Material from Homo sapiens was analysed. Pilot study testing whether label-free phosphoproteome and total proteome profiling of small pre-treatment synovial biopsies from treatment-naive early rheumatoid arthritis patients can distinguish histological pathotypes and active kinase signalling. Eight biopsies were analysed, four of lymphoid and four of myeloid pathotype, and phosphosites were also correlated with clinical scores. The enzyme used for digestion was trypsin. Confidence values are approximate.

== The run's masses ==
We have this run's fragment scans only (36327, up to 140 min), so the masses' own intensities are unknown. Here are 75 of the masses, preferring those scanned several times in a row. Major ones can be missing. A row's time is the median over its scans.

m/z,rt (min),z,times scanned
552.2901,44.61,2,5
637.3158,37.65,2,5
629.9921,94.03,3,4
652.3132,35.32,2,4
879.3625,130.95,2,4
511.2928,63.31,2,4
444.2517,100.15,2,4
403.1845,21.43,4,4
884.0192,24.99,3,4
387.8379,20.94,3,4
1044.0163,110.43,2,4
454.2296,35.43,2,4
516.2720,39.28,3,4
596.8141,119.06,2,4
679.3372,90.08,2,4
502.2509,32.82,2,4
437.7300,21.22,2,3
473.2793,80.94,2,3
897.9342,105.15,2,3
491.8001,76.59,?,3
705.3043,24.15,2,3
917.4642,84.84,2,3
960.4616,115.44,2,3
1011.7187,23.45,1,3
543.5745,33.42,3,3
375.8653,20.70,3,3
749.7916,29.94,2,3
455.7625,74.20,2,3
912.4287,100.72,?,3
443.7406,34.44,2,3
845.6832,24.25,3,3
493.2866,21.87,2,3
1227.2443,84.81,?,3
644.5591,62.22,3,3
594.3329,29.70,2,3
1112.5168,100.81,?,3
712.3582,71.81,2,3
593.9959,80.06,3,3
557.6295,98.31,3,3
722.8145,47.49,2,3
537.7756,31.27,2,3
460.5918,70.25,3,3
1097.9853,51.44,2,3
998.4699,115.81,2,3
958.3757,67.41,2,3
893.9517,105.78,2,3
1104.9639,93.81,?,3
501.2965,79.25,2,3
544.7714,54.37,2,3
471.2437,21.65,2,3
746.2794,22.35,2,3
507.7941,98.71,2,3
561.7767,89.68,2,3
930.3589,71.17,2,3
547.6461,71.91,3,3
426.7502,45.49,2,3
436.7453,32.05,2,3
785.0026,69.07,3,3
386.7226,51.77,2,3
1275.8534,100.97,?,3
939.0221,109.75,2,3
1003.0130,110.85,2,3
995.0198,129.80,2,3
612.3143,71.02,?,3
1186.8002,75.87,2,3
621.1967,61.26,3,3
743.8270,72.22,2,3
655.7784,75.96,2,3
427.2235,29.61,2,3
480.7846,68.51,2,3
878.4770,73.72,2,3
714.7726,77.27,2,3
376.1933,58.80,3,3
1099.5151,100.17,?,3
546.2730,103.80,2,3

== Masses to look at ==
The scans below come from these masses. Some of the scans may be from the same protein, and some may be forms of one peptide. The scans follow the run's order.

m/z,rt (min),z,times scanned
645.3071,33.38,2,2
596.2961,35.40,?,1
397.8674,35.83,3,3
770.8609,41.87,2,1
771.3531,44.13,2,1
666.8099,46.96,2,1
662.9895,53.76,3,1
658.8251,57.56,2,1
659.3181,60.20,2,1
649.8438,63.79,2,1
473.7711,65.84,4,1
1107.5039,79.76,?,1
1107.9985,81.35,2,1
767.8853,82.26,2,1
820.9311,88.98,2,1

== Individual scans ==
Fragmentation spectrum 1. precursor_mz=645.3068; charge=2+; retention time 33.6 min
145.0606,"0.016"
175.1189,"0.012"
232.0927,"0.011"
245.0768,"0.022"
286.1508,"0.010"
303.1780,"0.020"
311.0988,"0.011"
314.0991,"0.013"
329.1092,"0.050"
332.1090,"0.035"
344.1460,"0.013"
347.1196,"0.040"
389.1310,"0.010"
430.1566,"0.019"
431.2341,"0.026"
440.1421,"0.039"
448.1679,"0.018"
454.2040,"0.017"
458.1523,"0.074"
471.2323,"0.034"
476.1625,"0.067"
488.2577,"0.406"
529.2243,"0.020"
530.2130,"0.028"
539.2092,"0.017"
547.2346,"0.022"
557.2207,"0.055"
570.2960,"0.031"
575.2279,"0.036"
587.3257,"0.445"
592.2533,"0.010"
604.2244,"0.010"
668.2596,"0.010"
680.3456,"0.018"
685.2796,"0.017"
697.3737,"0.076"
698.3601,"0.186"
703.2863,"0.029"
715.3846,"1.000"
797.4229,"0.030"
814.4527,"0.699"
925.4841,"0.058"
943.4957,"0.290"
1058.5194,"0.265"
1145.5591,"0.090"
Candidate sequences: {"SGSDEVQVGQQR": "very strong"}
From: Complement C3 (C3, P01024)
What each peak is: 715.3846: y6, 814.4527: y7, 587.3257: y5, 488.2577: y4, 943.4957: y8, 1058.5194: y9, 698.3601: y6-NH3, 1145.5591: y10, 458.1523: b5-H2O, 476.1625: b5, 925.4841: y8-H2O, 557.2207: b6-H2O, 329.1092: b4-H2O, 347.1196: b4, 575.2279: b6, 332.1090: internal SDE, 471.2323: y4-NH3, 570.2960: y5-NH3, 797.4229: y7-NH3, 703.2863: b7, 431.2341: y3, 547.2346: a6, 245.0768: internal DE, 303.1780: y2, 448.1679: a5, 685.2796: b7-H2O, 145.0606: b2, 344.1460: internal DEV, 314.0991: internal SDE-H2O, 175.1189: y1, 232.0927: b3, 389.1310: internal GSDE, 286.1508: y2-NH3

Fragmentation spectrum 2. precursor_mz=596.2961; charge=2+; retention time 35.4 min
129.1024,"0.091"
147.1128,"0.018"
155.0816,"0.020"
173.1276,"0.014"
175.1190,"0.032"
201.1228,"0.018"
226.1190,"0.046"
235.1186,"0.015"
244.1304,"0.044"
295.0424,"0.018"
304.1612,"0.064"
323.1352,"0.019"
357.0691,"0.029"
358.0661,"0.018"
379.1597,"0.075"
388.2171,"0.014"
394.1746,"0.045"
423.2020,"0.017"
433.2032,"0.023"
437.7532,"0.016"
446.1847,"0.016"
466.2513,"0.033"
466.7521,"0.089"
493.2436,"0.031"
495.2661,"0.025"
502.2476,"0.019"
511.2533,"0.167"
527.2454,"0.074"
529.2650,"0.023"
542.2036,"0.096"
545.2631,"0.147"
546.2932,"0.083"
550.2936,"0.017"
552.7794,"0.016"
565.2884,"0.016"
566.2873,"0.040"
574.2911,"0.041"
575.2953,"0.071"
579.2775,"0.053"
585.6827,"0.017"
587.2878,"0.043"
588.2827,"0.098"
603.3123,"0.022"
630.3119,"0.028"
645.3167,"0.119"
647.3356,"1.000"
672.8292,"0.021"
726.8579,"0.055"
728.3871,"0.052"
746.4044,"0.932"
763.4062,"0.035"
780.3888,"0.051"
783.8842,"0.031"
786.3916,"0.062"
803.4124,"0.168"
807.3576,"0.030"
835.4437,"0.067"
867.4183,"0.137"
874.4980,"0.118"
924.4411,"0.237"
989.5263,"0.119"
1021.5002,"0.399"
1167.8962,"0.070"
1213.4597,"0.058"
Candidate sequences: {"SDDKVTLEER": "very strong"}
From: Complement C3 (C3, P01024)
What each peak is: 647.3356: y5, 746.4044: y6, 989.5263: y8, 874.4980: y7, 546.2932: y4, 527.2454: b5-H2O, 304.1612: y2, 728.3871: y6-H2O, 244.1304: internal DK, 587.2878: parent-H2O^2+, 175.1190: y1, 630.3119: y5-NH3, 495.2661: y8^2+, 529.2650: y4-NH3, 433.2032: y3, 201.1228: internal VT, 437.7532: y7^2+, 446.1847: b4, 552.7794: y9^2+, 173.1276: internal VT-CO

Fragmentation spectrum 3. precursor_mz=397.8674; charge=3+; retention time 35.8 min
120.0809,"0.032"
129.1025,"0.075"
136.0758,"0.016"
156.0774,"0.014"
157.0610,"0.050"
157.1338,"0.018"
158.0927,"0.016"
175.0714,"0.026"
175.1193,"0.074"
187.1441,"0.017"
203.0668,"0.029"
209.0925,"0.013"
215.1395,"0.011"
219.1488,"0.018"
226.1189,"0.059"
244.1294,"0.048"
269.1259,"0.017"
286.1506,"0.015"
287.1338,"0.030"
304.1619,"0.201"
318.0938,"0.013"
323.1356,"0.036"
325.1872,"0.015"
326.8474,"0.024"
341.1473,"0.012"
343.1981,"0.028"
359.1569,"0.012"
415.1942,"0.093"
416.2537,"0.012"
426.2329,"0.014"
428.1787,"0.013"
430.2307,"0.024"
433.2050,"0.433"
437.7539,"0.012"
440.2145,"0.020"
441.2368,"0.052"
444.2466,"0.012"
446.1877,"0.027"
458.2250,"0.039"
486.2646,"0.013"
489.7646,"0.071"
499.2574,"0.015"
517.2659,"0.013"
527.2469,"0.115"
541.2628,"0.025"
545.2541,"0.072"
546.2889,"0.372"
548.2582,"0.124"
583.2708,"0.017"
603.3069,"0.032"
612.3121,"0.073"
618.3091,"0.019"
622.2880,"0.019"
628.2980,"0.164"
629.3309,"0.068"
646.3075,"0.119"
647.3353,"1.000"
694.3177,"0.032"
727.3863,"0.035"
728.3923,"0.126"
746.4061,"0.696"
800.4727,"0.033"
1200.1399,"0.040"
The same neutral mass as scan 2, at another charge and at about the same time. The peaks in common include scan 2's b4, y1, y2, y3, y4, y5, y6 and y7^2+.
Candidate sequences: {"SDDKVTLEER": "very strong"}
From: Complement C3 (C3, P01024)
What each peak is: 647.3353: y5, 746.4061: y6, 433.2050: y3, 546.2889: y4, 304.1619: y2, 628.2980: b6-H2O, 728.3923: y6-H2O, 646.3075: b6, 527.2469: b5-H2O, 415.1942: y3-H2O, 175.1193: y1, 545.2541: b5, 629.3309: y5-H2O, 244.1294: internal DK, 458.2250: internal DDKV, 287.1338: y2-NH3, 203.0668: b2, 343.1981: internal DKV, 446.1877: b4, 175.0714: a2, 618.3091: a6, 187.1441: internal TL-CO, 158.0927: y1-NH3, 286.1506: y2-H2O, 517.2659: a5, 318.0938: b3, 428.1787: b4-H2O, 486.2646: y8-H2O^2+, 359.1569: internal DDK, 437.7539: y7^2+, 444.2466: internal DKVT, 215.1395: internal TL

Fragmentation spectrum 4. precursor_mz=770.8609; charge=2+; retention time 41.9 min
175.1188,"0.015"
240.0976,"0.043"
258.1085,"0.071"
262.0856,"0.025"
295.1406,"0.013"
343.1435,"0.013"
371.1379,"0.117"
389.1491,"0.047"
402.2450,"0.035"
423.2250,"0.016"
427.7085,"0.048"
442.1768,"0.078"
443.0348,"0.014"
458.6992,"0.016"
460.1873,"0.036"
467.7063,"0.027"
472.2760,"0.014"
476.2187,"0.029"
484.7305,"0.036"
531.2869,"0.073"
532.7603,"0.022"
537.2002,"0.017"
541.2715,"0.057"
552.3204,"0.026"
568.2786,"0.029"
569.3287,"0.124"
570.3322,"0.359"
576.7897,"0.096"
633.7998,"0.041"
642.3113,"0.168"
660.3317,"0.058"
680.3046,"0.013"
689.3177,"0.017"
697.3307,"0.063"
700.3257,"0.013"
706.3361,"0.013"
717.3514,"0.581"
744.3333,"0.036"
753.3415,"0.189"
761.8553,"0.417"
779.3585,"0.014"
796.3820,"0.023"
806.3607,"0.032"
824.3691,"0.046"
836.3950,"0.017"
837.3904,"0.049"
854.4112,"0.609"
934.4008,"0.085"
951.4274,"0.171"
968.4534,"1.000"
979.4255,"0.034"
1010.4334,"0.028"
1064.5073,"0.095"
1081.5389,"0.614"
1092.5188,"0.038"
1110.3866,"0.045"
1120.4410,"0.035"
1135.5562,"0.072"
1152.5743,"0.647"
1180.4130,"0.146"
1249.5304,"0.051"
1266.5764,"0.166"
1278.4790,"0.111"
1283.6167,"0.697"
Candidate sequences: {"EQMALNHGEEQVR": "very strong"}
From: Bisphosphoglycerate mutase (BPGM, P07738)
What each peak is: 968.4534: y8, 1283.6167: y11, 1152.5743: y10, 1081.5389: y9, 854.4112: y7, 717.3514: y6, 761.8553: parent-H2O^2+, 951.4274: y8-NH3, 642.3113: y11^2+, 1266.5764: y11-NH3, 371.1379: b3-H2O, 576.7897: y10^2+, 1064.5073: y9-NH3, 442.1768: b4-H2O, 531.2869: y4, 1135.5562: y10-NH3, 258.1085: b2, 697.3307: y12-H2O^2+, 660.3317: y5, 541.2715: y9^2+, 1249.5304: b11-H2O, 837.3904: y7-NH3, 427.7085: y7^2+, 389.1491: b3, 824.3691: b7, 240.0976: b2-H2O, 633.7998: y11-NH3^2+, 460.1873: b4, 484.7305: y8^2+, 402.2450: y3, 806.3607: b7-H2O, 476.2187: y8-NH3^2+, 568.2786: y10-NH3^2+, 1010.4334: b9, 796.3820: a7, 532.7603: y9-NH3^2+, 836.3950: y7-H2O, 175.1188: y1, 706.3361: y12^2+, 700.3257: y6-NH3

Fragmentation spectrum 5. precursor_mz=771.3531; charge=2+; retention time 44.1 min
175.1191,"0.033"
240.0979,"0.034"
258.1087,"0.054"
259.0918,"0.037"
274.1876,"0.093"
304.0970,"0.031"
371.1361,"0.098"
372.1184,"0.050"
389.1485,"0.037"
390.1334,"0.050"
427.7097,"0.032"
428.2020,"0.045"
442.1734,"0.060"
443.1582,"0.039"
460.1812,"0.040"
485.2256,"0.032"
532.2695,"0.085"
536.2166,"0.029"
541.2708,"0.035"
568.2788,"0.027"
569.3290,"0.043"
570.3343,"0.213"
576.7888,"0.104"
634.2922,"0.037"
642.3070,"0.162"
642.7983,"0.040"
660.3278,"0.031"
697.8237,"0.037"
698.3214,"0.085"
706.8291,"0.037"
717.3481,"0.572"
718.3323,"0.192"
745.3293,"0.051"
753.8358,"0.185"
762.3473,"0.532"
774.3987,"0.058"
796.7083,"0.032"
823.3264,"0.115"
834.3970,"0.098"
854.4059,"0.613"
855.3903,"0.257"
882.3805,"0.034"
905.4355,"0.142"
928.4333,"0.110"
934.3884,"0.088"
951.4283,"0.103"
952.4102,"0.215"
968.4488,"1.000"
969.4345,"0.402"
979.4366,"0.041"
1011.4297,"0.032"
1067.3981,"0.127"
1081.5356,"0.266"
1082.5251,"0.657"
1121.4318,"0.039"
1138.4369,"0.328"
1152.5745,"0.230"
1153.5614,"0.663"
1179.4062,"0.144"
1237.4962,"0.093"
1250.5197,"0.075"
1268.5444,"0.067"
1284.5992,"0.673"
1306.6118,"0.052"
Relative to scan 4, the neutral mass is about 0.98 Da heavier. Shared peaks include that scan's b2, b3, b4, y1, y5, y6, y7 and y7^2+. Shifted by that mass, divided by the ion's charge: that scan's b9 to 1011.4297, y8 to 969.4345, y8^2+ to 485.2256, y9 to 1082.5251, y10 to 1153.5614.
Candidate sequences: {"EQMALN(deam)HGEEQVR": "strong"}
From: Bisphosphoglycerate mutase (BPGM, P07738)
What each peak is: 1284.5992: y11, 1153.5614: y10, 1082.5251: y9, 854.4059: y7, 717.3481: y6, 762.3473: parent-H2O^2+, 969.4345: y8, 952.4102: y8-NH3, 951.4283: y8-H2O, 371.1361: b3-H2O, 274.1876: y2, 698.3214: y12-NH3^2+, 1250.5197: b11-H2O, 1268.5444: b11, 442.1734: b4-H2O, 258.1087: b2, 372.1184: b3-NH3, 642.7983: y11^2+, 460.1812: b4, 443.1582: b4-NH3, 259.0918: internal EE, 697.8237: y12-H2O^2+, 706.8291: y12^2+, 389.1485: b3, 634.2922: y11-NH3^2+, 882.3805: b8, 240.0979: b2-H2O, 175.1191: y1, 427.7097: y7^2+, 1011.4297: b9, 485.2256: y8^2+, 660.3278: y5, 568.2788: y10-H2O^2+

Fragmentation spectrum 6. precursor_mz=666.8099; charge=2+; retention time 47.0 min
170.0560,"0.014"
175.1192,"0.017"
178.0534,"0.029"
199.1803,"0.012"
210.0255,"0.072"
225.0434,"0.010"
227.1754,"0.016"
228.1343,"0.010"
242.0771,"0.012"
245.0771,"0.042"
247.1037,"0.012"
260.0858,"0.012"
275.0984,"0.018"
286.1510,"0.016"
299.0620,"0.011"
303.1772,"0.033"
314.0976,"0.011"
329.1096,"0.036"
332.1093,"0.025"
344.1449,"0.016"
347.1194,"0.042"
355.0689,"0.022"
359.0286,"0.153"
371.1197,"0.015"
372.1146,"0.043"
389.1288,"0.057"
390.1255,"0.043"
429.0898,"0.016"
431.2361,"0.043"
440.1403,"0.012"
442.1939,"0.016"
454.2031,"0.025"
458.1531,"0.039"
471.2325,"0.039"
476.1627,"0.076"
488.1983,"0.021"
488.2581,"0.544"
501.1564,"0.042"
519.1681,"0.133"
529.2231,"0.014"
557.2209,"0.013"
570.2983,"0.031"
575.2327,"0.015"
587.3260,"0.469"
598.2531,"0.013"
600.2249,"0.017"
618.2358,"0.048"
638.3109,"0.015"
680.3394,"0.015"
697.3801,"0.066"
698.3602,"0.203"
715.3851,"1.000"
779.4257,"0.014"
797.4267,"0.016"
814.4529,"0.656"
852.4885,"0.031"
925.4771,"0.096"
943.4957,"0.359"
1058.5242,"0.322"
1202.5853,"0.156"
Against scan 1, this peptide measures about 43.01 Da heavier. The peaks in common include scan 1's y2, y3, y4, y5, y6, y7, y8 and y9. Moved by the same mass: that scan's b3 to 275.0984, b4 to 390.1255, b5 to 519.1681, b6 to 618.2358.
Candidate sequences: {"(carb)-SGSDEVQVGQQR": "strong"}
From: Complement C3 (C3, P01024)
What each peak is: 715.3851: y6, 814.4529: y7, 488.2581: y4, 587.3260: y5, 943.4957: y8, 1058.5242: y9, 698.3602: y6-NH3, 1202.5853: y11, 519.1681: b5, 925.4771: y8-H2O, 389.1288: internal GSDE, 618.2358: b6, 372.1146: b4-H2O, 431.2361: y3, 390.1255: b4, 501.1564: b5-H2O, 245.0771: internal DE, 471.2325: y4-NH3, 303.1772: y2, 570.2983: y5-NH3, 332.1093: internal SDE, 275.0984: b3, 600.2249: b6-H2O, 175.1192: y1, 286.1510: y2-NH3, 797.4267: y7-NH3, 344.1449: internal DEV, 170.0560: b2-H2O, 247.1037: a3, 260.0858: internal GSD, 242.0771: internal GSD-H2O, 314.0976: internal SDE-H2O, 228.1343: internal VQ

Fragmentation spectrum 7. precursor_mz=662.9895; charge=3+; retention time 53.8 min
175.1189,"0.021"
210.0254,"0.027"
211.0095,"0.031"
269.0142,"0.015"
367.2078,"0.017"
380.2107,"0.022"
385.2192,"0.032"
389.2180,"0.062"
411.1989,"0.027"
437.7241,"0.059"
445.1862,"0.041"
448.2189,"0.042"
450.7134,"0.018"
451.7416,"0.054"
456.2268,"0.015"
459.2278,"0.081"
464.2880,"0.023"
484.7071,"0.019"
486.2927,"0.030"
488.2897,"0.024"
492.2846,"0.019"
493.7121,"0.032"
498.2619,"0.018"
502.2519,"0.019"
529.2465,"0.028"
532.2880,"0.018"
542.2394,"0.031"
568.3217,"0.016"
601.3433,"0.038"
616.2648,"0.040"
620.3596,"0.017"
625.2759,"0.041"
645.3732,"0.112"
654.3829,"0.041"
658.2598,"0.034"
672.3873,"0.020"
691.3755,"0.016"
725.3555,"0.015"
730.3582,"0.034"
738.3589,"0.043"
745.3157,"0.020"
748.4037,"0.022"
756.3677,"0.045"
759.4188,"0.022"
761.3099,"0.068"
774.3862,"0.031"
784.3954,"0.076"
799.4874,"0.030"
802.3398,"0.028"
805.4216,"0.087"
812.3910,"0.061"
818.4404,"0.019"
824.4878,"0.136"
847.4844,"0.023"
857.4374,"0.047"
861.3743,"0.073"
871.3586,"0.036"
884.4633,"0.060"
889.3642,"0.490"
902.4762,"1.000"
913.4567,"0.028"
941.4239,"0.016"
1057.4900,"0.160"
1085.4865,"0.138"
Candidate sequences: {"SGQ(deam)SEDRQPVPGQQMTLK": "strong"}
From: Complement C3 (C3, P01024)
What each peak is: 902.4762: y8, 889.3642: b8, 1057.4900: a10, 1085.4865: b10, 805.4216: y7, 861.3743: a8, 761.3099: b7, 884.4633: y8-H2O, 451.7416: y8^2+, 857.4374: y15^2+, 445.1862: b8^2+, 871.3586: b8-H2O, 493.7121: b9^2+, 542.2394: internal PGQQM, 411.1989: internal PGQQ, 748.4037: y6, 492.2846: y4, 484.7071: b9-H2O^2+

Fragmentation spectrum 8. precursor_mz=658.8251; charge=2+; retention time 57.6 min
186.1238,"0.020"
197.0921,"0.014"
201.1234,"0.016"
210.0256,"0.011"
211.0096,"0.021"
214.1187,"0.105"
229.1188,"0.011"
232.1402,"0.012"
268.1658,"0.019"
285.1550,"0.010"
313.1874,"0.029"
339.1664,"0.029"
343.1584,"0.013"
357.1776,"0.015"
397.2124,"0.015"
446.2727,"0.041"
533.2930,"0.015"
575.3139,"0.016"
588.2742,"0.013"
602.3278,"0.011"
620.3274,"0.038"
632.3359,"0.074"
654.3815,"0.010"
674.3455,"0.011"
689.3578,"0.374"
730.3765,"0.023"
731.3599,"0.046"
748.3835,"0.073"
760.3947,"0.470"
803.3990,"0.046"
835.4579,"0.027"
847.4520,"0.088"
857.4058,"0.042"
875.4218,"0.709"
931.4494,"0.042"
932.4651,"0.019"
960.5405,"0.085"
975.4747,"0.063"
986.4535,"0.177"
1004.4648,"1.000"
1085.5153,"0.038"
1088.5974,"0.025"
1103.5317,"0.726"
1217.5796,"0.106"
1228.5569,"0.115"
Candidate sequences: {"VNVEDAGGETLGR": "very strong"}
From: Hemoglobin subunit gamma-2 (HBG2, P69892) (or a close relative)
What each peak is: 1004.4648: y10, 1103.5317: y11, 875.4218: y9, 760.3947: y8, 689.3578: y7, 986.4535: y10-H2O, 1217.5796: y12, 214.1187: b2, 632.3359: y6, 857.4058: y9-H2O, 446.2727: y4, 1085.5153: b11, 313.1874: b3, 186.1238: a2, 201.1234: internal VE-CO, 575.3139: y5, 197.0921: b2-NH3, 343.1584: internal NVE, 232.1402: y2, 229.1188: internal VE

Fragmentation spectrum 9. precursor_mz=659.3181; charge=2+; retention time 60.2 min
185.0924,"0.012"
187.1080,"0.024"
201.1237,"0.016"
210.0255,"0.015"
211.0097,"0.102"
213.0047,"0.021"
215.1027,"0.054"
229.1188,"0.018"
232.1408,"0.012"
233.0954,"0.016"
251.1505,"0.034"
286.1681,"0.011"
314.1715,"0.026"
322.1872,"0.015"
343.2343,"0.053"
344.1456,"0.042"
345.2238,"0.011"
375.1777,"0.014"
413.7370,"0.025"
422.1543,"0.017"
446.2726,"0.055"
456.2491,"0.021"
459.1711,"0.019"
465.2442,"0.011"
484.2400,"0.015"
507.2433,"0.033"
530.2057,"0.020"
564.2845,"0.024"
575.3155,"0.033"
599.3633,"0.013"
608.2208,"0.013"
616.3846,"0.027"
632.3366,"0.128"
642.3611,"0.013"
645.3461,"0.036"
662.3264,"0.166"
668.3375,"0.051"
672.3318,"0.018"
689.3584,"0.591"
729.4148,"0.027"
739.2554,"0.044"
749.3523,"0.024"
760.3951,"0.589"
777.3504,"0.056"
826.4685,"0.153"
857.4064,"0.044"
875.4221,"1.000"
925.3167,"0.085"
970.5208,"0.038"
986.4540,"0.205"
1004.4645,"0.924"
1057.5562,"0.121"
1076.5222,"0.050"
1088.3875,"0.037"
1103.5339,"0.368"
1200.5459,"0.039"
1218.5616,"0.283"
Compared with scan 8, the neutral mass is about 0.99 Da heavier. The peaks in common include that scan's y4, y5, y6, y7, y8, y9, y10 and y11. Shifted by that mass: scan 8's b2 to 215.1027, b3 to 314.1715, y12 to 1218.5616.
Candidate sequences: {"VN(deam)VEDAGGETLGR": "very strong"}
From: Hemoglobin subunit gamma-2 (HBG2, P69892) (or a close relative)
What each peak is: 875.4221: y9, 1004.4645: y10, 689.3584: y7, 760.3951: y8, 1103.5339: y11, 1218.5616: y12, 986.4540: y10-H2O, 632.3366: y6, 446.2726: y4, 215.1027: b2, 857.4064: y9-H2O, 344.1456: internal N(deam)VE, 1200.5459: y12-H2O, 575.3155: y5, 314.1715: b3, 187.1080: a2, 459.1711: internal N(deam)VED, 229.1188: internal VE, 672.3318: y7-NH3, 201.1237: internal VE-CO, 232.1408: y2, 345.2238: y3

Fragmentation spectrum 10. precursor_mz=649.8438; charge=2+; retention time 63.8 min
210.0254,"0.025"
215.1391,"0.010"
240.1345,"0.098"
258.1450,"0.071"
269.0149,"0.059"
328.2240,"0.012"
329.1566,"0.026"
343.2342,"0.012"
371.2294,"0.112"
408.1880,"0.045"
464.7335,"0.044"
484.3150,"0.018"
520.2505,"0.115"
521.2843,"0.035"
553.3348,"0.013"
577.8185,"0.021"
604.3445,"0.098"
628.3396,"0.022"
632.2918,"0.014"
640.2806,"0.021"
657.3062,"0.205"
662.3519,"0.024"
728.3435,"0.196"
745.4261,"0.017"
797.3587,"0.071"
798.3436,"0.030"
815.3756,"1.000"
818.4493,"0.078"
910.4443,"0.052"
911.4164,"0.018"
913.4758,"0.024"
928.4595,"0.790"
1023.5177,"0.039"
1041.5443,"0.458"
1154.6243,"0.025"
Candidate sequences: {"(carb)-TILISAHGNSSR": "strong"}
From: Bisphosphoglycerate mutase (BPGM, P07738)
What each peak is: 815.3756: y8, 928.4595: y9, 1041.5443: y10, 657.3062: y6, 728.3435: y7, 520.2505: y5, 371.2294: b3, 240.1345: b2-H2O, 818.4493: b8-H2O, 797.3587: y8-H2O, 258.1450: b2, 910.4443: y9-H2O, 408.1880: y8^2+, 464.7335: y9^2+, 798.3436: y8-NH3, 329.1566: y6^2+, 1154.6243: y11, 640.2806: y6-NH3, 577.8185: y11^2+, 484.3150: b4, 553.3348: b5-H2O, 343.2342: a3

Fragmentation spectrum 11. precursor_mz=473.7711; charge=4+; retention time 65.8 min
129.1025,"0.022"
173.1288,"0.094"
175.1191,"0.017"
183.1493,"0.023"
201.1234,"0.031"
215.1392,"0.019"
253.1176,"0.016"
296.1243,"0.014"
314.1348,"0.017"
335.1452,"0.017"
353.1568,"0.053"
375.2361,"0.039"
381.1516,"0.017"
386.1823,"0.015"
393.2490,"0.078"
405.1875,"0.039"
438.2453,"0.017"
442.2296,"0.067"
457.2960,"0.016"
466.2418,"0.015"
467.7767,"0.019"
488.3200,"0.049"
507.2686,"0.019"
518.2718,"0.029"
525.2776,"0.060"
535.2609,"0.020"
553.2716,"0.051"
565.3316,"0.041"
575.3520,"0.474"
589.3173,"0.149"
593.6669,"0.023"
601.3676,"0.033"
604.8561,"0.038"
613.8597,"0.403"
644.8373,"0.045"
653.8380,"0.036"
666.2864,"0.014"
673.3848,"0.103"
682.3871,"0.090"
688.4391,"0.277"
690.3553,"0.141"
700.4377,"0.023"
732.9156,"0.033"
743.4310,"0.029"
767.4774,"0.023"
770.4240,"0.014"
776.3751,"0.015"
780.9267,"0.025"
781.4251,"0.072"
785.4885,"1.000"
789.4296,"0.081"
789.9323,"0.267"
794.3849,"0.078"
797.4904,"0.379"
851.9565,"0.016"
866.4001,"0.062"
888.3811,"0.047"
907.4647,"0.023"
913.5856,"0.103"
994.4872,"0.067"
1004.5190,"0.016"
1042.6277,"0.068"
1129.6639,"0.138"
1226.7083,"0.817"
Candidate sequences: {"LSINTHPSQ(deam)KPLSITVR": "very strong"}
From: Complement C3 (C3, P01024)
What each peak is: 785.4885: y7, 1226.7083: y11, 575.3520: y5, 613.8597: y11^2+, 688.4391: y6, 789.9323: y14^2+, 1129.6639: y10, 673.3848: y12-H2O^2+, 913.5856: y8, 173.1288: a2, 682.3871: y12^2+, 393.2490: y7^2+, 781.4251: y14-NH3^2+, 1042.6277: y9, 442.2296: internal PSQ(deam)K, 353.1568: internal NTH, 488.3200: y4, 565.3316: y10^2+, 375.2361: y3, 604.8561: y11-H2O^2+, 732.9156: y13^2+, 201.1234: b2, 780.9267: y14-H2O^2+, 593.6669: y16^3+, 767.4774: y7-H2O, 215.1392: internal IT, 335.1452: internal NTH-H2O, 175.1191: y1, 314.1348: internal PSQ(deam), 457.2960: y8^2+, 466.2418: internal INTH, 296.1243: internal PSQ(deam)-H2O

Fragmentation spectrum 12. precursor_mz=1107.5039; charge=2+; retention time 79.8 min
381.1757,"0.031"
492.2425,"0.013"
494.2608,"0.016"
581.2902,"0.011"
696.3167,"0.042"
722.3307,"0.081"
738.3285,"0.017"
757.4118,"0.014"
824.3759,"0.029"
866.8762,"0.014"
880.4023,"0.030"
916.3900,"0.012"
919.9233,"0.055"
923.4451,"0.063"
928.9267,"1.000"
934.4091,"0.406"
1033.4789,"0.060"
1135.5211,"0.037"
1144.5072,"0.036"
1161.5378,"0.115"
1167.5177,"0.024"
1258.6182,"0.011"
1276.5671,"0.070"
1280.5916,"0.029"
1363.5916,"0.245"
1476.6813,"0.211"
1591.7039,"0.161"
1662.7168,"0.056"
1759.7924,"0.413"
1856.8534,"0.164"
Candidate sequences: {"EDIPPADLSDQVPDTESETR": "very strong"}
From: Complement C3 (C3, P01024)
What each peak is: 928.9267: y17^2+, 1759.7924: y16, 934.4091: y8, 1363.5916: y12, 1476.6813: y13, 1856.8534: y17, 1591.7039: y14, 1161.5378: y10, 722.3307: y6, 1276.5671: y11, 1033.4789: y9, 919.9233: y17-H2O^2+, 1144.5072: y10-NH3, 381.1757: internal PPAD, 880.4023: y16^2+, 1280.5916: b12, 738.3285: b7, 494.2608: internal PPADL, 492.2425: y4, 916.3900: y8-H2O, 581.2902: internal PPADLS

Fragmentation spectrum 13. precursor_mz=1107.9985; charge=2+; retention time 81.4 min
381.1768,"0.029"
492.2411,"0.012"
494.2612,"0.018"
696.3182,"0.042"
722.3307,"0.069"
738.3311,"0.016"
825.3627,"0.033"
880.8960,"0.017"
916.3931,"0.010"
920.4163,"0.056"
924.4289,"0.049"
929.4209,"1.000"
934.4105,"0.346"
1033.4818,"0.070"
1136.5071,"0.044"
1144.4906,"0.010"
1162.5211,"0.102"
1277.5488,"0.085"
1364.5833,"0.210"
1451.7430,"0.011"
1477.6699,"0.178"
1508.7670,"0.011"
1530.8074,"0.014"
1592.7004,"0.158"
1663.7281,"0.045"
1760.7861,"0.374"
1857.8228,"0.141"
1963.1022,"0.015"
Compared with scan 12, this peptide measures about 0.99 Da heavier. The peaks in common include that scan's b7, y4, y6, y8 and y9. Moved by the same mass: scan 12's y10 to 1162.5211, y11 to 1277.5488, y12 to 1364.5833, y13 to 1477.6699, y14 to 1592.7004.
Candidate sequences: {"EDIPPADLSDQ(deam)VPDTESETR": "very strong"}
From: Complement C3 (C3, P01024)
What each peak is: 929.4209: y17^2+, 1760.7861: y16, 934.4105: y8, 1364.5833: y12, 1477.6699: y13, 1592.7004: y14, 1857.8228: y17, 1162.5211: y10, 1277.5488: y11, 1033.4818: y9, 722.3307: y6, 920.4163: y17-H2O^2+, 1663.7281: y15, 381.1768: internal PPAD, 494.2612: internal PPADL, 880.8960: y16^2+, 738.3311: b7, 492.2411: y4, 916.3931: y8-H2O

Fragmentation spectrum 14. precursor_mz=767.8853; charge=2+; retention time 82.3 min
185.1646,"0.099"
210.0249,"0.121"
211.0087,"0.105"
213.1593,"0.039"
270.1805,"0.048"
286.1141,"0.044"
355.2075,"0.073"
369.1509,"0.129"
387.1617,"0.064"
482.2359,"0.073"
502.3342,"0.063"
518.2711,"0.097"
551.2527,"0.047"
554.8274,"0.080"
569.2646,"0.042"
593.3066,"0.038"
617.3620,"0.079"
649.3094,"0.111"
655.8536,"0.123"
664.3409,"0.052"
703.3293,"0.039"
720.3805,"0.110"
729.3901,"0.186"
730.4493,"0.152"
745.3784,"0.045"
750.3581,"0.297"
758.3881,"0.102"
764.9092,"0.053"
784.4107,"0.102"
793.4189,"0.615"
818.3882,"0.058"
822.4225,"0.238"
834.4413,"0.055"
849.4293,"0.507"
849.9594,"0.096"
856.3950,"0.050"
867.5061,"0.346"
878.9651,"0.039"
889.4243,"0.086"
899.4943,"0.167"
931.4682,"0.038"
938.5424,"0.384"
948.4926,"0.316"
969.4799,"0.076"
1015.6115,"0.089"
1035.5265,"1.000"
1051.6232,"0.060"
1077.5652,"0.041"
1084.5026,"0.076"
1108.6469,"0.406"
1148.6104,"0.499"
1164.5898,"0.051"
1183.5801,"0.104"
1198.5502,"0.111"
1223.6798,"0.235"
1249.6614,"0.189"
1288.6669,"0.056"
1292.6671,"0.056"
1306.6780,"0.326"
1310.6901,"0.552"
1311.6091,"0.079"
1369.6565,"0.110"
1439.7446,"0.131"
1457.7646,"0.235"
Candidate sequences: {"(carb)-GQGTLSVVTMYHAK": "moderate"}
From: Complement C3 (C3, P01024), if the peptide is right
What each peak is: 1035.5265: y9, 849.4293: y7, 1148.6104: y10, 1306.6780: y12, 948.4926: y8, 750.3581: y6, 1249.6614: y11, 369.1509: b4-H2O, 649.3094: y5, 518.2711: y4, 355.2075: y3, 482.2359: b5-H2O, 387.1617: b4, 1288.6669: y12-H2O, 286.1141: b3, 569.2646: b6-H2O, 931.4682: y8-NH3

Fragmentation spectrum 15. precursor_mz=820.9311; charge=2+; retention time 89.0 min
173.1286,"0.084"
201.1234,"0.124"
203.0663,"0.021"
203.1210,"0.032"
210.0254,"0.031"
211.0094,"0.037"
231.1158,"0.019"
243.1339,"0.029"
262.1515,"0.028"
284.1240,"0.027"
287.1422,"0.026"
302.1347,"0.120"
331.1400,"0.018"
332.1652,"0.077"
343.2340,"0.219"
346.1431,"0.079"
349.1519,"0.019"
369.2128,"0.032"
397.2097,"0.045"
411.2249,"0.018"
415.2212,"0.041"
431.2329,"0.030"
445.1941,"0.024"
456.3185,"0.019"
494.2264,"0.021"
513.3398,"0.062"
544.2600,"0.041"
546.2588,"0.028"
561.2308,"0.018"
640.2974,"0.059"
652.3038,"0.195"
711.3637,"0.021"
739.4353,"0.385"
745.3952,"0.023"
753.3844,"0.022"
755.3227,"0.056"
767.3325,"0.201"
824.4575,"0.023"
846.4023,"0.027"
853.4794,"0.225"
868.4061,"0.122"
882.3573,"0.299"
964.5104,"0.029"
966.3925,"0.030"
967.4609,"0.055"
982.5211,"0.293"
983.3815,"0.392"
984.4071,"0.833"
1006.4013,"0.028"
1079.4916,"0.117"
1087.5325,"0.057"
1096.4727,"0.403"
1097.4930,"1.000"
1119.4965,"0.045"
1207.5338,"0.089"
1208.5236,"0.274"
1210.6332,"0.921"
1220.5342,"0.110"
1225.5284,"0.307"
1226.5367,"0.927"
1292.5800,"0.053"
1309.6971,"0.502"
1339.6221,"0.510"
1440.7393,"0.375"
Candidate sequences: {"TVMVN(deam)IENPEGIPVK": "very strong"}
From: Complement C3 (C3, P01024)
What each peak is: 1210.6332: y11, 1309.6971: y12, 739.4353: y7, 1440.7393: y13, 982.5211: y9, 853.4794: y8, 343.2340: y3, 201.1234: b2, 173.1286: a2, 346.1431: internal MVN(deam), 332.1652: b3, 513.3398: y5, 397.2097: internal PEGI, 431.2329: b4, 964.5104: y9-H2O, 546.2588: b5, 284.1240: internal PEG, 456.3185: y4

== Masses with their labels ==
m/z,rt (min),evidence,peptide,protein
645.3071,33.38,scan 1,SGSDEVQVGQQR,C3
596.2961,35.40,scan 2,SDDKVTLEER,C3
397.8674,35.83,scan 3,SDDKVTLEER,C3
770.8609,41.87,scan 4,EQMALNHGEEQVR,BPGM
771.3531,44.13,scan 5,EQMALN(deam)HGEEQVR,BPGM
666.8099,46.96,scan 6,(carb)-SGSDEVQVGQQR,C3
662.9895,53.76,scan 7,SGQ(deam)SEDRQPVPGQQMTLK,C3
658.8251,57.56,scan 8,VNVEDAGGETLGR,HBG2 (or a close relative)
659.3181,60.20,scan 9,VN(deam)VEDAGGETLGR,HBG2 (or a close relative)
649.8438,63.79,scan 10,(carb)-TILISAHGNSSR,BPGM
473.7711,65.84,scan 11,LSINTHPSQ(deam)KPLSITVR,C3
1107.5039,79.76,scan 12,EDIPPADLSDQVPDTESETR,C3
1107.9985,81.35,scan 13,EDIPPADLSDQ(deam)VPDTESETR,C3
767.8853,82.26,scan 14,(carb)-GQGTLSVVTMYHAK (uncertain),"C3, if the peptide is right"
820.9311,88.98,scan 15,TVMVN(deam)IENPEGIPVK,C3

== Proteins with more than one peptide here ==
- Scans 1, 2, 3, 6, 7, 11, 12, 13 and 15: 6 peptides of Complement C3 (C3, P01024). These scans cover residues 162-176, 409-425, 567-584, 960-979, 1523-1532 and 1571-1582 of its 1663 residues. Scan 14 may belong here too.
- Scans 4, 5 and 10: 2 peptides of Bisphosphoglycerate mutase (BPGM, P07738). These scans cover residues 101-113 and 182-193 of its 259 residues.